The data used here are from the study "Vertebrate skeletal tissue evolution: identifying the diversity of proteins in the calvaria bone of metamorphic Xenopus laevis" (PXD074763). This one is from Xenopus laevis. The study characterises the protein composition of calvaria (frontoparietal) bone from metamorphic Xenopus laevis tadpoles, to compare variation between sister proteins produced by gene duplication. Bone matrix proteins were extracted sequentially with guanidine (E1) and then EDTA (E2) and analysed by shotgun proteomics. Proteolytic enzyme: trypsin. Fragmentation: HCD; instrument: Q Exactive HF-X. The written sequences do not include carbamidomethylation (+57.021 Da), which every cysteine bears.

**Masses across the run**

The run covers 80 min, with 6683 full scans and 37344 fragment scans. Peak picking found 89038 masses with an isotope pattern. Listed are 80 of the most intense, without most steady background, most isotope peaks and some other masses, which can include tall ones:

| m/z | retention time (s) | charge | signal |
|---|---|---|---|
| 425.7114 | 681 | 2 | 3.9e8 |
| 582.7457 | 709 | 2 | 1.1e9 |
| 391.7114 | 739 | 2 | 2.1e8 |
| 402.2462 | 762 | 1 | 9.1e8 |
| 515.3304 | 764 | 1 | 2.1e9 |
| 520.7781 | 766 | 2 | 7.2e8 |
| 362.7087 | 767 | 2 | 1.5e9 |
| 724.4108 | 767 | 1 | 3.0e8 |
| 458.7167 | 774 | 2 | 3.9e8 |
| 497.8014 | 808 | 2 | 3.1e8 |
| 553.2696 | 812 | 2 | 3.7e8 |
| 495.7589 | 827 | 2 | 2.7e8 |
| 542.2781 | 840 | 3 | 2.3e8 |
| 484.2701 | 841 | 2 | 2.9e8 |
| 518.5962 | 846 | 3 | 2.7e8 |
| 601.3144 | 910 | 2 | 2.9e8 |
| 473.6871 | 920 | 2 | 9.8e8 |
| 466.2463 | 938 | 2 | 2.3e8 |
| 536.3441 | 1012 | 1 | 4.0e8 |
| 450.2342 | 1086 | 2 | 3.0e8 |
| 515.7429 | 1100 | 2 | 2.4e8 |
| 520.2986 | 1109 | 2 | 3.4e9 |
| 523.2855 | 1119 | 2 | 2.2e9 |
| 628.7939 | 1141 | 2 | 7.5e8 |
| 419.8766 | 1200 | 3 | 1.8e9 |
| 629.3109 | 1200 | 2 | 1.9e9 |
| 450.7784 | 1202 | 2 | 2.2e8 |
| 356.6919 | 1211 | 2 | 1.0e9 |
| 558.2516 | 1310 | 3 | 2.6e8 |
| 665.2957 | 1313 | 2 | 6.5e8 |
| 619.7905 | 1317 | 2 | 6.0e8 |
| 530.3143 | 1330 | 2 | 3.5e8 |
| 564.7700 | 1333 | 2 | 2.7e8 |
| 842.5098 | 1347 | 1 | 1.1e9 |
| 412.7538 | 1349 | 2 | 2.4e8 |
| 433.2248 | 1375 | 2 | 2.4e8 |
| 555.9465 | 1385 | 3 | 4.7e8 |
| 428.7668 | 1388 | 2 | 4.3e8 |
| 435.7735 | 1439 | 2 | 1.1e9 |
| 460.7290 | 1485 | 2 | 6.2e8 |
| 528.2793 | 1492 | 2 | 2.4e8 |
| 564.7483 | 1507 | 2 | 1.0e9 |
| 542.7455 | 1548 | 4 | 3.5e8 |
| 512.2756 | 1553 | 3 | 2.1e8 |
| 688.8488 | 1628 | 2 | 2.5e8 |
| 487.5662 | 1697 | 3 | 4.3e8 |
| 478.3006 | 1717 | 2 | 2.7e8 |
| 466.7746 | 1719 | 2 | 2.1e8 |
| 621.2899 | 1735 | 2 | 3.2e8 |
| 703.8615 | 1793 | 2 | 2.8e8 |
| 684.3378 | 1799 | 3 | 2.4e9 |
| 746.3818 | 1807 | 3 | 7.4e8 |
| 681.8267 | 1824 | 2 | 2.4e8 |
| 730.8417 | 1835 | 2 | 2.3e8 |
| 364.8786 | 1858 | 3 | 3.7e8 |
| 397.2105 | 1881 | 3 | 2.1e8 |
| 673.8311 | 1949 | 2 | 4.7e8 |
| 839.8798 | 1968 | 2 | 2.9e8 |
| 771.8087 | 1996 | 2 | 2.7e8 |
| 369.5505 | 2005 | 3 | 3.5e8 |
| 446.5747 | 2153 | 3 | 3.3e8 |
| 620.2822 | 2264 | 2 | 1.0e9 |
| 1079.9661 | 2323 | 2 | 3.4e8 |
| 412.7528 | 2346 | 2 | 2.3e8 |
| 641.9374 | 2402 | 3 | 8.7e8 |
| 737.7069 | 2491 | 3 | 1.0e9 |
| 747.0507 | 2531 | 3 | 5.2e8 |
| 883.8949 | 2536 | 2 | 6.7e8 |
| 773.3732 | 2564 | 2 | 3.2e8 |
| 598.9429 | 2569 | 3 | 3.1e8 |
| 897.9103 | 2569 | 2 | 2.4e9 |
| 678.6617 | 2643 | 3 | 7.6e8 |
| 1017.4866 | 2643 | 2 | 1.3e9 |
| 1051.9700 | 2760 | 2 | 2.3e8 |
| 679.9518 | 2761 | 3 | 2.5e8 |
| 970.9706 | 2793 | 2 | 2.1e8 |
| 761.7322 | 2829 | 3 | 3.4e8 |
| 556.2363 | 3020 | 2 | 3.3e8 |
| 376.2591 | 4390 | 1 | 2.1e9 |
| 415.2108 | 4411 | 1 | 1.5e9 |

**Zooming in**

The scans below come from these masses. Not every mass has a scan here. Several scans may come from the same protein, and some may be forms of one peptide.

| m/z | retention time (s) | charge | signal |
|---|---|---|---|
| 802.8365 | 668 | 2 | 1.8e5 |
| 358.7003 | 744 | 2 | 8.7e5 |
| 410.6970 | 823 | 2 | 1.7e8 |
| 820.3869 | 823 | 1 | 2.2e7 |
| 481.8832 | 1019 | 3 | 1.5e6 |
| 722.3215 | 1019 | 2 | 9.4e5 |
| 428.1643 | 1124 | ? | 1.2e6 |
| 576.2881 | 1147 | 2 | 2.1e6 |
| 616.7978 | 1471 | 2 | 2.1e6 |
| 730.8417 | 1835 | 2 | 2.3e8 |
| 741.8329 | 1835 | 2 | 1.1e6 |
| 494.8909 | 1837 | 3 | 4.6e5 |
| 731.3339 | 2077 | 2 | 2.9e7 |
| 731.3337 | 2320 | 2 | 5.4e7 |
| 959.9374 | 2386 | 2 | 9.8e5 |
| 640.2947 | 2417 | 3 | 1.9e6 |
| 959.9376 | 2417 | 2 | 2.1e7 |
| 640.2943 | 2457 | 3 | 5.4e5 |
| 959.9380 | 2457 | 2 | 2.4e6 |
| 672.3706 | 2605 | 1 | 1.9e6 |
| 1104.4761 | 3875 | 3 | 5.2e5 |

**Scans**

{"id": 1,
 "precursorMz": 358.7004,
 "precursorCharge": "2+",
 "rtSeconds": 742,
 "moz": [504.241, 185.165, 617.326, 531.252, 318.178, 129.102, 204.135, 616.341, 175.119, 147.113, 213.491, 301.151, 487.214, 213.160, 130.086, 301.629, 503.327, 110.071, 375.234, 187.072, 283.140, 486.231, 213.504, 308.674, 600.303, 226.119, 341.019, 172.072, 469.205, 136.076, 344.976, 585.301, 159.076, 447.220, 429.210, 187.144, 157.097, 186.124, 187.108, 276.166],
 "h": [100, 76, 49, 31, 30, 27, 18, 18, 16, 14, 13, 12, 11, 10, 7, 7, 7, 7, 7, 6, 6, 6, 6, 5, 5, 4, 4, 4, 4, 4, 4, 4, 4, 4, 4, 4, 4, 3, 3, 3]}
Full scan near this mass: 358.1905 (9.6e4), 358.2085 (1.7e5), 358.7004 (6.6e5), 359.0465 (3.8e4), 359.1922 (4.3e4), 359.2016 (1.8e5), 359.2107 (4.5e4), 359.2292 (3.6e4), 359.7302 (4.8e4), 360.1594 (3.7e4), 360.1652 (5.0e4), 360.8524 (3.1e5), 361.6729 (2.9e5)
Labelled peaks: 129.10 y1-H2O | 130.09 y1-NH3 | 147.11 y1 | 159.08 int(GE-CO) | 172.07 int(NG) | 185.17 a2 | 186.12 y2-H2O | 187.07 int(GE) | 187.11 y2-NH3 | 204.14 y2 | 213.16 b2 | 301.15 y3-NH3 | 318.18 y3 | 429.21 y4-H2O | 447.22 y4 | 486.23 y5-H2O | 487.21 y5-NH3 | 504.24 y5 | 600.30 y6-NH3 | 617.33 y6
Shortlist:
* VLGENGK	99%
Protein: coagulation factor Xa (f10.L, Q6PAG2)

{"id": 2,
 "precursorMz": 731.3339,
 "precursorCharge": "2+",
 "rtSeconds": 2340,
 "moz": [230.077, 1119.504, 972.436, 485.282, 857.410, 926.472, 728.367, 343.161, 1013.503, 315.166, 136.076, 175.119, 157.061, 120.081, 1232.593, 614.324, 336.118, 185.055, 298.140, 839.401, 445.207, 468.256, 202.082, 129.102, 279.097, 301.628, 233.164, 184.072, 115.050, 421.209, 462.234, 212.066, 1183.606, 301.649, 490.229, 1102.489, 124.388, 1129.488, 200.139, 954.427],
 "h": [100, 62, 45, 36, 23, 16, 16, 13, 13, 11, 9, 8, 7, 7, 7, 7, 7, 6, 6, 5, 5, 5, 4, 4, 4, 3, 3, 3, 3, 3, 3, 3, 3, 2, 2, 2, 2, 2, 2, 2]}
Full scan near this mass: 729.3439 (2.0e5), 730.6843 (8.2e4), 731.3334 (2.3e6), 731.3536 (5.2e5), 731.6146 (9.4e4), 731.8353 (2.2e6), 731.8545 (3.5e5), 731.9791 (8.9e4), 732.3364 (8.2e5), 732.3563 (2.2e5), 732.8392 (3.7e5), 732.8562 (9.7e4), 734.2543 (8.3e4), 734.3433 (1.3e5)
Labelled peaks: 120.08 immonium F | 175.12 y1 | 202.08 a2 | 212.07 b2-H2O | 230.08 b2 | 315.17 a3 | 343.16 b3 | 462.23 a4 | 468.26 y4-NH3 | 485.28 y4 | 490.23 b4 | 614.32 y5 | 728.37 y6 | 839.40 y7-H2O | 857.41 y7 | 954.43 y8-H2O | 972.44 y8 | 1119.50 y9 | 1232.59 y10
Shortlist:
* NN(+0.98)IFDENEPNVR	60%
* N(+0.98)NIFDENEPNVR	35%
Same sequence; the site is what is uncertain.
Protein: coagulation factor Xa (f10.L, Q6PAG2)

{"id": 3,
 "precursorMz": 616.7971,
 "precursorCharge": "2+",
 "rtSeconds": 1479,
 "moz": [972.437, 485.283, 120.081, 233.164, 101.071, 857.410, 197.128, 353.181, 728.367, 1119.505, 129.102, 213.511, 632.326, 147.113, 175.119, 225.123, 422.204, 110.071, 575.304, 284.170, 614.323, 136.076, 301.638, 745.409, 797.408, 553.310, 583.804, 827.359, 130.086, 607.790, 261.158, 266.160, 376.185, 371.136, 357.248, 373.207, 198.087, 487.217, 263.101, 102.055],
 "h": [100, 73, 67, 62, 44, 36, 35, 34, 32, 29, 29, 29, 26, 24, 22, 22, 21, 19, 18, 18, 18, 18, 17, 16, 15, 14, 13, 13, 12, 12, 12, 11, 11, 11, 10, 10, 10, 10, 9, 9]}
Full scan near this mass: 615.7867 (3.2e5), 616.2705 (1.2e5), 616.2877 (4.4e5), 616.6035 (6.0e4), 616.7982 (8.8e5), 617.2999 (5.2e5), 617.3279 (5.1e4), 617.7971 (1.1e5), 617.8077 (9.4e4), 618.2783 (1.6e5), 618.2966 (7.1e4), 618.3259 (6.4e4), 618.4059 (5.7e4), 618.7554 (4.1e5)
Labelled peaks: 102.06 immonium E | 120.08 immonium F | 175.12 y1 | 233.16 a2 | 261.16 b2 | 263.10 int(FD) | 376.19 b3 | 485.28 y4 | 487.22 b4-H2O | 607.79 parent-H2O^2+ | 614.32 y5 | 728.37 y6 | 827.36 b7-H2O | 857.41 y7 | 972.44 y8 | 1119.51 y9
Shortlist:
* IFDENEPNVR	99%
Protein: coagulation factor Xa (f10.L, Q6PAG2)

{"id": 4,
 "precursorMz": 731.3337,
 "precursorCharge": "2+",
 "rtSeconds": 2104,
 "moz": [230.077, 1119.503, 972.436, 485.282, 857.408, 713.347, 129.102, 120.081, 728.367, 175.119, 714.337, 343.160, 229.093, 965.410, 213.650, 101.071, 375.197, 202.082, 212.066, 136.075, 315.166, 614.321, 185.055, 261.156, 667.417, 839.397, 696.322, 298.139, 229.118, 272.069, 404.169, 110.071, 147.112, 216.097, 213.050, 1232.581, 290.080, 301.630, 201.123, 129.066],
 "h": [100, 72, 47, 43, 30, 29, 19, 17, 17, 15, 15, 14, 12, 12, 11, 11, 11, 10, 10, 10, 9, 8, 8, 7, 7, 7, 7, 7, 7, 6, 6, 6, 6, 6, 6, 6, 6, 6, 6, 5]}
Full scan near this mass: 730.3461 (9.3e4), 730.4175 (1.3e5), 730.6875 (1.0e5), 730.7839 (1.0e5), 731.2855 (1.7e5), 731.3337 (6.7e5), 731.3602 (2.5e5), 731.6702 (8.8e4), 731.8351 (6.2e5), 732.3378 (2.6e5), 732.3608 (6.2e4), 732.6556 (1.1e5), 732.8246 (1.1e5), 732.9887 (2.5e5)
Compared with scan 3, this peptide measures about 229.07 Da heavier. Shared peaks include scan 3's y1, y4, y5, y6, y7, y8 and y9.
Labelled peaks: 120.08 immonium F | 175.12 y1 | 202.08 a2 | 212.07 b2-H2O | 213.05 b2-NH3 | 230.08 b2 | 315.17 a3 | 343.16 b3 | 485.28 y4 | 614.32 y5 | 728.37 y6 | 839.40 y7-H2O | 857.41 y7 | 972.44 y8 | 1119.50 y9 | 1232.58 y10
Shortlist:
* N(+0.98)NIFDENEPNVR	70%
* NN(+0.98)IFDENEPNVR	30%
Same sequence; the site is what is uncertain.
Protein: coagulation factor Xa (f10.L, Q6PAG2)

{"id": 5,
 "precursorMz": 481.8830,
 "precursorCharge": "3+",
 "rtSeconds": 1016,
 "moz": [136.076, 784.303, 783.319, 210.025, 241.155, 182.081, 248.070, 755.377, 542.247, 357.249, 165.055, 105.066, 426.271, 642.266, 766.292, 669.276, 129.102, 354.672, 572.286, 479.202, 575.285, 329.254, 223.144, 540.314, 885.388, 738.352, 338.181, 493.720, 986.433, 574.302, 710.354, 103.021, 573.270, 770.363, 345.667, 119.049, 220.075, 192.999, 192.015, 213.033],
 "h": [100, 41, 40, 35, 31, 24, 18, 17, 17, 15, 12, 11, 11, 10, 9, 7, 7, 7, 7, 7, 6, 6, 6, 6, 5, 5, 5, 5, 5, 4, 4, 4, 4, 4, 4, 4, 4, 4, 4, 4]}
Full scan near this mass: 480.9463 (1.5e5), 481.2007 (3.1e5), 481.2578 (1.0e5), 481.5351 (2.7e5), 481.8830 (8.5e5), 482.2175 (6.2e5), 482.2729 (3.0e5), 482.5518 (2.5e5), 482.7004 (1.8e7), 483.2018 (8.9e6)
Labelled peaks: 136.08 immonium Y | 220.08 a2 | 248.07 b2 | 479.20 y4 | 493.72 y8^2+ | 542.25 y9^2+ | 642.27 y5 | 770.36 y6 | 885.39 y7 | 986.43 y8
Shortlist:
* SCIPTDKYSCGR	99%
Protein: coagulation factor Xa (f10.L, Q6PAG2)

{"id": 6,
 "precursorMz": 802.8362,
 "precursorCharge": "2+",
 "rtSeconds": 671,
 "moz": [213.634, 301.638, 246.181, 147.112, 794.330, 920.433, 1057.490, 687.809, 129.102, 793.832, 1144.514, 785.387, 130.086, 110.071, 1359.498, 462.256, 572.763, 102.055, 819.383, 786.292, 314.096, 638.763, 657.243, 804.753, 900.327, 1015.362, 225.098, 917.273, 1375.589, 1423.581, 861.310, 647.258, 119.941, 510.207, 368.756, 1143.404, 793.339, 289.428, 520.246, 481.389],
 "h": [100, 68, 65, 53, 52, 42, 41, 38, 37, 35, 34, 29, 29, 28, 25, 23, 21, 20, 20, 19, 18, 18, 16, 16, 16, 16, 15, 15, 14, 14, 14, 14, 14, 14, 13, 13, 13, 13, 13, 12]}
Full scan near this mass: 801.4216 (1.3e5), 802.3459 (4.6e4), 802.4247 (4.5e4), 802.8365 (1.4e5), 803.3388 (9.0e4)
Labelled peaks: 102.06 immonium E | 110.07 immonium H | 129.10 y1-H2O | 130.09 y1-NH3 | 147.11 y1 | 225.10 int(SH) | 246.18 y2 | 314.10 b3-H2O | 462.26 y4 | 520.25 y9-H2O^2+ | 572.76 y10^2+ | 687.81 y12^2+ | 786.29 b7 | 793.83 parent-H2O^2+ | 794.33 parent-NH3^2+ | 819.38 y7 | 920.43 y8 | 1015.36 b9 | 1057.49 y9 | 1143.40 b10 | 1144.51 y10 | 1359.50 b12
Shortlist:
* N(+0.98)DTESHTDNQSEVK	98%
Protein: coagulation factor Xa (f10.L, Q6PAG2)

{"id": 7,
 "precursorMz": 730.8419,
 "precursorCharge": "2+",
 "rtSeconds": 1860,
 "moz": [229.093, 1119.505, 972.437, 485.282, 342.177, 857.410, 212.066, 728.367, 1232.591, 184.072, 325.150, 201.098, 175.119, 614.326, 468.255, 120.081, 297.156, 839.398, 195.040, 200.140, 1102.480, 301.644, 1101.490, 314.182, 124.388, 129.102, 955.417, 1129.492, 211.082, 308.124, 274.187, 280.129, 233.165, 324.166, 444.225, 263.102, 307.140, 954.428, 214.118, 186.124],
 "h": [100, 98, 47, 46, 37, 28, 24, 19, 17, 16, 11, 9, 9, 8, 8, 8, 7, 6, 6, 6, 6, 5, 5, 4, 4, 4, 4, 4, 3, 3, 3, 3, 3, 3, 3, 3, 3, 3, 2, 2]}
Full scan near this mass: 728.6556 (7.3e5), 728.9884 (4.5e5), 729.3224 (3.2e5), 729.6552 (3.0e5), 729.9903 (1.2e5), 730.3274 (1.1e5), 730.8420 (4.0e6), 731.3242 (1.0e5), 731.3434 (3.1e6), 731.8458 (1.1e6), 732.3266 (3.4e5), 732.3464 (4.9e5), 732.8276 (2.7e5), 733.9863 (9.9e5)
Against scan 3, this peptide measures about 228.09 Da heavier. The peaks in common include that scan's y1, y4, y5, y6, y7, y8 and y9.
Labelled peaks: 120.08 immonium F | 175.12 y1 | 186.12 int(NV-CO) | 201.10 a2 | 211.08 b2-H2O | 212.07 b2-NH3 | 214.12 int(NV) | 229.09 b2 | 263.10 int(FD) | 274.19 y2 | 314.18 a3 | 324.17 b3-H2O | 325.15 b3-NH3 | 342.18 b3 | 468.26 y4-NH3 | 485.28 y4 | 614.33 y5 | 728.37 y6 | 839.40 y7-H2O | 857.41 y7 | 954.43 y8-H2O | 955.42 y8-NH3 | 972.44 y8 | 1101.49 y9-H2O | 1102.48 y9-NH3 | 1119.51 y9 | 1232.59 y10
Shortlist:
* NNIFDENEPNVR	99%
Protein: coagulation factor Xa (f10.L, Q6PAG2)

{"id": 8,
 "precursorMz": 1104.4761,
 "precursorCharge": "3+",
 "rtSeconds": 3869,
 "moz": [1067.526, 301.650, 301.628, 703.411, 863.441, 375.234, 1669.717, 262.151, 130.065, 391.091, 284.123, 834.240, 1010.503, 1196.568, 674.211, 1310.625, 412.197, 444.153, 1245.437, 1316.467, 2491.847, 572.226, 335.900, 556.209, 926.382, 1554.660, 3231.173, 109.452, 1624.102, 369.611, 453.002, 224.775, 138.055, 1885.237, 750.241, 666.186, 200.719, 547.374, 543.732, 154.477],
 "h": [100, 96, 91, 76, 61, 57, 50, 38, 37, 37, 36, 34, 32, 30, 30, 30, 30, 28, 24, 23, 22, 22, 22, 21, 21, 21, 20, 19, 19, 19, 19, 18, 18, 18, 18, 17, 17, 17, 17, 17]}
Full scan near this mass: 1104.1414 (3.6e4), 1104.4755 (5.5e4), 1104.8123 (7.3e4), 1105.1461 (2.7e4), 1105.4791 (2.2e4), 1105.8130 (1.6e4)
Labelled peaks: 262.15 y2 | 284.12 int(PGE) | 375.23 y3 | 391.09 b3 | 412.20 int(PWQ) | 444.15 int(PGEC) | 572.23 int(CPWQ) | 674.21 b6 | 703.41 y7 | 834.24 b7 | 863.44 y8 | 1010.50 y9 | 1067.53 y10 | 1196.57 y11 | 1245.44 b10 | 1310.63 y12 | 1316.47 b11 | 1554.66 y14 | 1669.72 y15
Shortlist:
* DCDPGECPWQALLVDDENEGFCGGTILSR isolated at M+1	99%
Protein: coagulation factor Xa (f10.L, Q6PAG2)

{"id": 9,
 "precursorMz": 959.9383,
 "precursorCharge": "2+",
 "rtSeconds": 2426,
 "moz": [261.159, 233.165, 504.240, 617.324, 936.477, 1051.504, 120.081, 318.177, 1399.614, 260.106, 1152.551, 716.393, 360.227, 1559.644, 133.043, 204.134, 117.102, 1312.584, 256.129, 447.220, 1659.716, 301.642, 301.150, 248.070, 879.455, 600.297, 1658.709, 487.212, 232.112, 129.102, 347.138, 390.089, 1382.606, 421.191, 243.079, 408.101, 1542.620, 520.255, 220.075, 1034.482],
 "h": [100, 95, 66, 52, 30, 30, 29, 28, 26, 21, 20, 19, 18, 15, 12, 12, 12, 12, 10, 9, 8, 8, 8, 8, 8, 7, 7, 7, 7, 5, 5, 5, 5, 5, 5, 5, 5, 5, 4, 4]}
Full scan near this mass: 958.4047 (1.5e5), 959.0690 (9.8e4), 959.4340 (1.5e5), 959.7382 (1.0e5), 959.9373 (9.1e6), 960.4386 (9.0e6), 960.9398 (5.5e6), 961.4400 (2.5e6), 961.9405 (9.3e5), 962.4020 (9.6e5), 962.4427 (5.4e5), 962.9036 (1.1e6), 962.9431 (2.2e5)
Relative to scan 1, this peptide measures about 1202.48 Da heavier. Recurring here: that scan's y2, y3, y4, y5 and y6.
Labelled peaks: 120.08 immonium F | 129.10 y1-H2O | 133.04 immonium C(cam) | 204.13 y2 | 220.08 int(CS-CO) | 232.11 int(VC-CO) | 233.17 a2 | 248.07 int(CS) | 260.11 int(VC) | 261.16 b2 | 301.15 y3-NH3 | 318.18 y3 | 347.14 int(VCS) | 360.23 b3 | 390.09 int(CSC-H2O) | 408.10 int(CSC) | 447.22 y4 | 487.21 y5-NH3 | 504.24 y5 | 520.26 b4 | 600.30 y6-NH3 | 617.32 y6 | 716.39 y7 | 879.46 y8 | 936.48 y9 | 1034.48 y10-NH3 | 1051.50 y10 | 1152.55 y11 | 1312.58 y12 | 1399.61 y13 | 1542.62 y14-NH3 | 1559.64 y14 | 1658.71 y15 | 1659.72 y15 13C
Shortlist:
* FIVCSCTN(+0.98)GYVLGENGK	99%
Protein: coagulation factor Xa (f10.L, Q6PAG2)

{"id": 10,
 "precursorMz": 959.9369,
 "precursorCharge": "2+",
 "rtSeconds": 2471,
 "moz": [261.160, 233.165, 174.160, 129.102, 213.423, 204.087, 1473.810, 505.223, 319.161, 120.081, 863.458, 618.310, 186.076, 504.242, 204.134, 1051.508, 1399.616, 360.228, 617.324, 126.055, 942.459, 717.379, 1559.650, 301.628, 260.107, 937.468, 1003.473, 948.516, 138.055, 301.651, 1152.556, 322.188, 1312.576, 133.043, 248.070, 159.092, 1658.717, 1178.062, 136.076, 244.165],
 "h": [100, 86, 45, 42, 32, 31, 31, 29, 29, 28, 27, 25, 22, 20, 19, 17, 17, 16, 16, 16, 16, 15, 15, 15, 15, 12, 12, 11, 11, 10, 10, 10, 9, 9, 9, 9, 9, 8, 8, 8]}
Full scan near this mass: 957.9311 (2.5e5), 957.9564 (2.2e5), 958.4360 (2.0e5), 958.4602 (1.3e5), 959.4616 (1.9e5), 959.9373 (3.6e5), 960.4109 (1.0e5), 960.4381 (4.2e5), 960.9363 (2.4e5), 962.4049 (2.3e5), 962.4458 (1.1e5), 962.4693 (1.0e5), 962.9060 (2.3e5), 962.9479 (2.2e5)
The same precursor as scan 9. A modification may sit on another residue here, which would move the fragments between the two sites. The peaks in common include that scan's b3, y2, y10, y11, y12, y13, y14 and y15.
Labelled peaks: 120.08 immonium F | 129.10 y1-H2O | 133.04 immonium C(cam) | 136.08 immonium Y | 204.13 y2 | 233.17 a2 | 248.07 int(CS) | 260.11 int(VC) | 261.16 b2 | 319.16 y3 | 360.23 b3 | 505.22 y5 | 618.31 y6 | 717.38 y7 | 937.47 y9 | 1051.51 y10 | 1152.56 y11 | 1312.58 y12 | 1399.62 y13 | 1559.65 y14 | 1658.72 y15
Shortlist:
* FIVCSCTNGYVLGEN(+0.98)GK	99%
Protein: coagulation factor Xa (f10.L, Q6PAG2)

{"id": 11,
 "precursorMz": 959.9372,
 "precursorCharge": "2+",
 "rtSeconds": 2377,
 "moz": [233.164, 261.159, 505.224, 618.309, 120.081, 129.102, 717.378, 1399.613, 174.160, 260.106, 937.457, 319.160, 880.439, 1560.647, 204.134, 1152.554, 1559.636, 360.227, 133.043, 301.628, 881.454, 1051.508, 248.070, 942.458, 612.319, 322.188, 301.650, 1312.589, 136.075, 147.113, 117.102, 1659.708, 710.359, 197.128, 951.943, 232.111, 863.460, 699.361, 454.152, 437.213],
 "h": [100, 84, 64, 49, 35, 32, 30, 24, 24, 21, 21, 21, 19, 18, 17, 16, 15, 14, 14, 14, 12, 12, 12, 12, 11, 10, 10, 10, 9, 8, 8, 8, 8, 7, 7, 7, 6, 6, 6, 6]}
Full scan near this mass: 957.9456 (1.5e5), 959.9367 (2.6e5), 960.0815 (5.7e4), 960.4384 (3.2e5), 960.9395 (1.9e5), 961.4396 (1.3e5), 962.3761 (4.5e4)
Same precursor as scan 10, but 2 min earlier. Shared peaks include that scan's y6, y7, y9, y10, y11, y12, y13 and y14.
Labelled peaks: 120.08 immonium F | 129.10 y1-H2O | 133.04 immonium C(cam) | 136.08 immonium Y | 147.11 y1 | 204.13 y2 | 232.11 int(VC-CO) | 233.16 a2 | 248.07 int(CS) | 260.11 int(VC) | 261.16 b2 | 319.16 y3 | 360.23 b3 | 505.22 y5 | 618.31 y6 | 699.36 y7-H2O | 717.38 y7 | 880.44 y8 | 937.46 y9 | 1051.51 y10 | 1152.55 y11 | 1312.59 y12 | 1399.61 y13 | 1559.64 y14 | 1560.65 y14 13C
Shortlist:
* FIVCSCTNGYVLGEN(+0.98)GK	99%
Protein: coagulation factor Xa (f10.L, Q6PAG2)

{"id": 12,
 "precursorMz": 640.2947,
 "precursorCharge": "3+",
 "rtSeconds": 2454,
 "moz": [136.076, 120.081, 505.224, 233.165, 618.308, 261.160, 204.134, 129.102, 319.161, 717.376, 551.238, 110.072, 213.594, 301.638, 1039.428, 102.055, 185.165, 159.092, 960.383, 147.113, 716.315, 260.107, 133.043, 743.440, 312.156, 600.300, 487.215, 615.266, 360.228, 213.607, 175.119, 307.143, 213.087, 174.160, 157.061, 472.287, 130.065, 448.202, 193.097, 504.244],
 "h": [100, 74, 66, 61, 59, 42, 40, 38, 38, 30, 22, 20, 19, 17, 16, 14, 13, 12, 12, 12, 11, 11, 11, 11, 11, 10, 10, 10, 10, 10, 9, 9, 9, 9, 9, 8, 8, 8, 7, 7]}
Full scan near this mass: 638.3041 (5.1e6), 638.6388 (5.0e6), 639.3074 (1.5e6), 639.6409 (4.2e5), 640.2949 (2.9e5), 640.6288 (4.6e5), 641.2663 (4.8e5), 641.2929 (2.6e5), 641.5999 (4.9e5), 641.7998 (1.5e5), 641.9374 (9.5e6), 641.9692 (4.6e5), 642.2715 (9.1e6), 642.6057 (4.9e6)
Same neutral mass as scan 9, at another charge and at about the same time. A modification may sit on another residue here, which would move the fragments between the two sites. The peaks in common include scan 9's b2, b3 and y2.
Labelled peaks: 102.06 immonium E | 120.08 immonium F | 129.10 y1-H2O | 133.04 immonium C(cam) | 136.08 immonium Y | 147.11 y1 | 204.13 y2 | 233.17 a2 | 260.11 int(VC) | 261.16 b2 | 319.16 y3 | 360.23 b3 | 448.20 y4 | 487.22 y5-H2O | 505.22 y5 | 600.30 y6-H2O | 618.31 y6 | 717.38 y7 | 1039.43 b9
Shortlist:
* FIVCSCTNGYVLGEN(+0.98)GK	99%
Protein: coagulation factor Xa (f10.L, Q6PAG2)

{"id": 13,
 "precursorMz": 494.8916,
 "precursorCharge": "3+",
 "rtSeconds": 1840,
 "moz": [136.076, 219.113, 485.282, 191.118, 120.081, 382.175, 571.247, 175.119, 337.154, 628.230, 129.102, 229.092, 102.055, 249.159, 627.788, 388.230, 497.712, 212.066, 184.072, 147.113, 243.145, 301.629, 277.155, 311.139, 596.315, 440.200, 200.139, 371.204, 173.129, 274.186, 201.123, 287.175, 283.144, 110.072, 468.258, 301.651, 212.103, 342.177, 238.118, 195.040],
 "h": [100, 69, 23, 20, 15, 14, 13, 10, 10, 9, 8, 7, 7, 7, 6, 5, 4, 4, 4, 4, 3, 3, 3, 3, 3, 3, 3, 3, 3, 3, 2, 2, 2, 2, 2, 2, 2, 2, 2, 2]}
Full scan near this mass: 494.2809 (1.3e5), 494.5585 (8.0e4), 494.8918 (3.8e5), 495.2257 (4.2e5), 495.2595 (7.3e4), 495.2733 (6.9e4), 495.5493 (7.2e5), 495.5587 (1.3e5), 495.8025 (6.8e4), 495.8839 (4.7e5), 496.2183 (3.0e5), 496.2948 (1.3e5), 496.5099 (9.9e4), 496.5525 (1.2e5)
Against scan 7, this peptide measures about 21.98 Da heavier. The peaks in common include scan 7's b2, b3, y1, y2 and y4.
Labelled peaks: 102.06 immonium E | 120.08 immonium F | 175.12 y1 | 212.07 b2-NH3 | 229.09 b2 | 243.15 y4^2+ | 274.19 y2 | 342.18 b3 | 371.20 y3-NH3 | 388.23 y3 | 468.26 y4-NH3 | 485.28 y4 | 497.71 y8^2+ | 571.25 y9^2+ | 596.32 y5-H2O | 627.79 y10^2+
Shortlist:
* NNIFDENEPNVR plus a sodium ion in place of a proton (+21.982 Da), site not determined	90%
Protein: coagulation factor Xa (f10.L, Q6PAG2)

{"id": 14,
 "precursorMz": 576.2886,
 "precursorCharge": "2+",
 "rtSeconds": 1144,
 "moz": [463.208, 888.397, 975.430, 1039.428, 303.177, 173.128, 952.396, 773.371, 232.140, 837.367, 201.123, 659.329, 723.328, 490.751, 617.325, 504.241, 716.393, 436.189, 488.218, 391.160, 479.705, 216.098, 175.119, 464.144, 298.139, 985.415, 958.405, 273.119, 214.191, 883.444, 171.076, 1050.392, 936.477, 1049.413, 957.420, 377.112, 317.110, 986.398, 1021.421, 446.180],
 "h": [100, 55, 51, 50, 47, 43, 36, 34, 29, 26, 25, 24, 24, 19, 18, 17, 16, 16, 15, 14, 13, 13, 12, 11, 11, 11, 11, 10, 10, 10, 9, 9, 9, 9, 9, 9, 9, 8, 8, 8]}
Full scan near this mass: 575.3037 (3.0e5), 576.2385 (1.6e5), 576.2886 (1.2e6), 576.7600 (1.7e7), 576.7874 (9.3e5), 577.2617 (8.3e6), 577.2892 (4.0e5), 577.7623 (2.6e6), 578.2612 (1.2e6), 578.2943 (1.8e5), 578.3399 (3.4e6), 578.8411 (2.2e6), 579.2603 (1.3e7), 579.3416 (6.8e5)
Against scan 9, the neutral mass is about 767.30 Da lighter. The peaks in common include that scan's y5, y6, y7 and y9.
Labelled peaks: 216.10 b2 | 273.12 b3 | 504.24 y5 | 617.33 y6 | 716.39 y7 | 936.48 y9
Shortlist:
* TNGYVLGENGK	90%
Protein: coagulation factor Xa (f10.L, Q6PAG2)

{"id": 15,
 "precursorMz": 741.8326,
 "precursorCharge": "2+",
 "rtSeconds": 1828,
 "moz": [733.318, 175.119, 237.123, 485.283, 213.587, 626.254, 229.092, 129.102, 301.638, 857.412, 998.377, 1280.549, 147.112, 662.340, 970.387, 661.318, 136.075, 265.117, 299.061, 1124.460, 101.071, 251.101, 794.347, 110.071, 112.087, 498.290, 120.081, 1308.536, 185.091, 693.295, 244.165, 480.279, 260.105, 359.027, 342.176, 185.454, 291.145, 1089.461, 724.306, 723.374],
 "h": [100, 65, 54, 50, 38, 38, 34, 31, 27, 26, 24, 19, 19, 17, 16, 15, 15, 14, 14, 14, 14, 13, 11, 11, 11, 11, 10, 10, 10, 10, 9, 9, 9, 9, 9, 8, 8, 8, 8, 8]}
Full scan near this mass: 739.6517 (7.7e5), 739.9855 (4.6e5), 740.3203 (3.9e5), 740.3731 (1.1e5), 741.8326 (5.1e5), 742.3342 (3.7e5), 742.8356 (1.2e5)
Labelled peaks: 112.09 immonium R-NH3 | 120.08 immonium F | 175.12 y1 | 229.09 b2 | 342.18 b3 | 485.28 y4 | 626.25 b5 | 733.32 parent-NH3^2+ | 857.41 y7 | 970.39 a8 | 998.38 b8 | 1124.46 y9-NH3 | 1280.55 a11 | 1308.54 b11
Shortlist:
* NNIFDENEPNVR, carrying a sodium ion in place of a proton (+21.982 Da) at an undetermined site	30%
Protein: coagulation factor Xa (f10.L, Q6PAG2), if the peptide is right

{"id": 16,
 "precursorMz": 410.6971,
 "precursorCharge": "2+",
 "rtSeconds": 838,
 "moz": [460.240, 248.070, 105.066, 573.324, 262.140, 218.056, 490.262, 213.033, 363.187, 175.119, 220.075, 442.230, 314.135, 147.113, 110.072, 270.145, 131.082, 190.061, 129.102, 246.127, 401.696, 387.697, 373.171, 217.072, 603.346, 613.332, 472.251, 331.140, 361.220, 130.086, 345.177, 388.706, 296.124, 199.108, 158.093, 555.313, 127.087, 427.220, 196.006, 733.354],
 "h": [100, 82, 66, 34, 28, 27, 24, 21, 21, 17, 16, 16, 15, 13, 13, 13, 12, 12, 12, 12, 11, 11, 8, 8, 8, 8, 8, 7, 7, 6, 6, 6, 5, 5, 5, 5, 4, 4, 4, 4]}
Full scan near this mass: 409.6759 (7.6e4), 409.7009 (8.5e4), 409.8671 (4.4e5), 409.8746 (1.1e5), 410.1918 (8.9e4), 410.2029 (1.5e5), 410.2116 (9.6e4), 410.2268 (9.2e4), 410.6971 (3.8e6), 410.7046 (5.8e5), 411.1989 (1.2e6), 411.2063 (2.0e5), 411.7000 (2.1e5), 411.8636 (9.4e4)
Compared with scan 5, this peptide measures about 623.25 Da lighter. Recurring here: that scan's b2. Shifted by that mass: scan 5's y6 to 147.11 (y1 here), y7 to 262.14 (y2 here), y8 to 363.19 (y3 here).
Labelled peaks: 129.10 y1-H2O | 130.09 y1-NH3 | 147.11 y1 | 199.11 int(PT) | 220.08 a2 | 248.07 b2 | 262.14 y2 | 296.12 int(PTD-H2O) | 314.14 int(PTD) | 345.18 y3-H2O | 363.19 y3 | 401.70 parent-H2O^2+ | 427.22 int(IPTD) | 442.23 y4-H2O | 460.24 y4 | 555.31 y5-H2O | 573.32 y5 | 733.35 y6
Shortlist:
* SCIPTDK	99%
Protein: coagulation factor Xa (f10.L, Q6PAG2)

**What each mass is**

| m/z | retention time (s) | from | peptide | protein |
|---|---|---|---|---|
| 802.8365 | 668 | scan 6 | N(+0.98)DTESHTDNQSEVK | f10.L |
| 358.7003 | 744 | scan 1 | VLGENGK | f10.L |
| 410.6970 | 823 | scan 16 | SCIPTDK | f10.L |
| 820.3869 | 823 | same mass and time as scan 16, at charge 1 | SCIPTDK | f10.L |
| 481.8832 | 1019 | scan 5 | SCIPTDKYSCGR | f10.L |
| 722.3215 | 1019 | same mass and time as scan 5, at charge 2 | SCIPTDKYSCGR | f10.L |
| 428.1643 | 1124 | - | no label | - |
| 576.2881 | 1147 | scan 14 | TNGYVLGENGK | f10.L |
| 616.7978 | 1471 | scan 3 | IFDENEPNVR | f10.L |
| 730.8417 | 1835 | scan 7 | NNIFDENEPNVR | f10.L |
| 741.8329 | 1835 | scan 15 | NNIFDENEPNVR + a sodium ion in place of a proton (+21.982 Da) (site open) (only a guess) | f10.L, if the peptide is right |
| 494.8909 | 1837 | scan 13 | NNIFDENEPNVR and a sodium ion in place of a proton (+21.982 Da), position not fixed by the fragments | f10.L |
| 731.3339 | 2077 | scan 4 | N(+0.98)NIFDENEPNVR (site uncertain) | f10.L |
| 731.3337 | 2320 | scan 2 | NN(+0.98)IFDENEPNVR (site uncertain) | f10.L |
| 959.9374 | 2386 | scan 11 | FIVCSCTNGYVLGEN(+0.98)GK | f10.L |
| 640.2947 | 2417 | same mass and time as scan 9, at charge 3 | FIVCSCTN(+0.98)GYVLGENGK | f10.L |
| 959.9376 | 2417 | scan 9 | FIVCSCTN(+0.98)GYVLGENGK | f10.L |
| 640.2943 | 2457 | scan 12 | FIVCSCTNGYVLGEN(+0.98)GK | f10.L |
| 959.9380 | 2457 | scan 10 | FIVCSCTNGYVLGEN(+0.98)GK | f10.L |
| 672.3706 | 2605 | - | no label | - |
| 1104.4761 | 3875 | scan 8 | DCDPGECPWQALLVDDENEGFCGGTILSR isolated at M+1 | f10.L |

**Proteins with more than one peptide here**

- Scans 1, 2, 3, 4, 5, 6, 7, 8, 9, 10, 11, 12, 13, 14 and 16: 9 peptides of coagulation factor Xa (f10.L, Q6PAG2). These scans cover residues 145-173, 188-201, 216-227 and 233-261 of its 462 residues. Scan 15 may belong here too.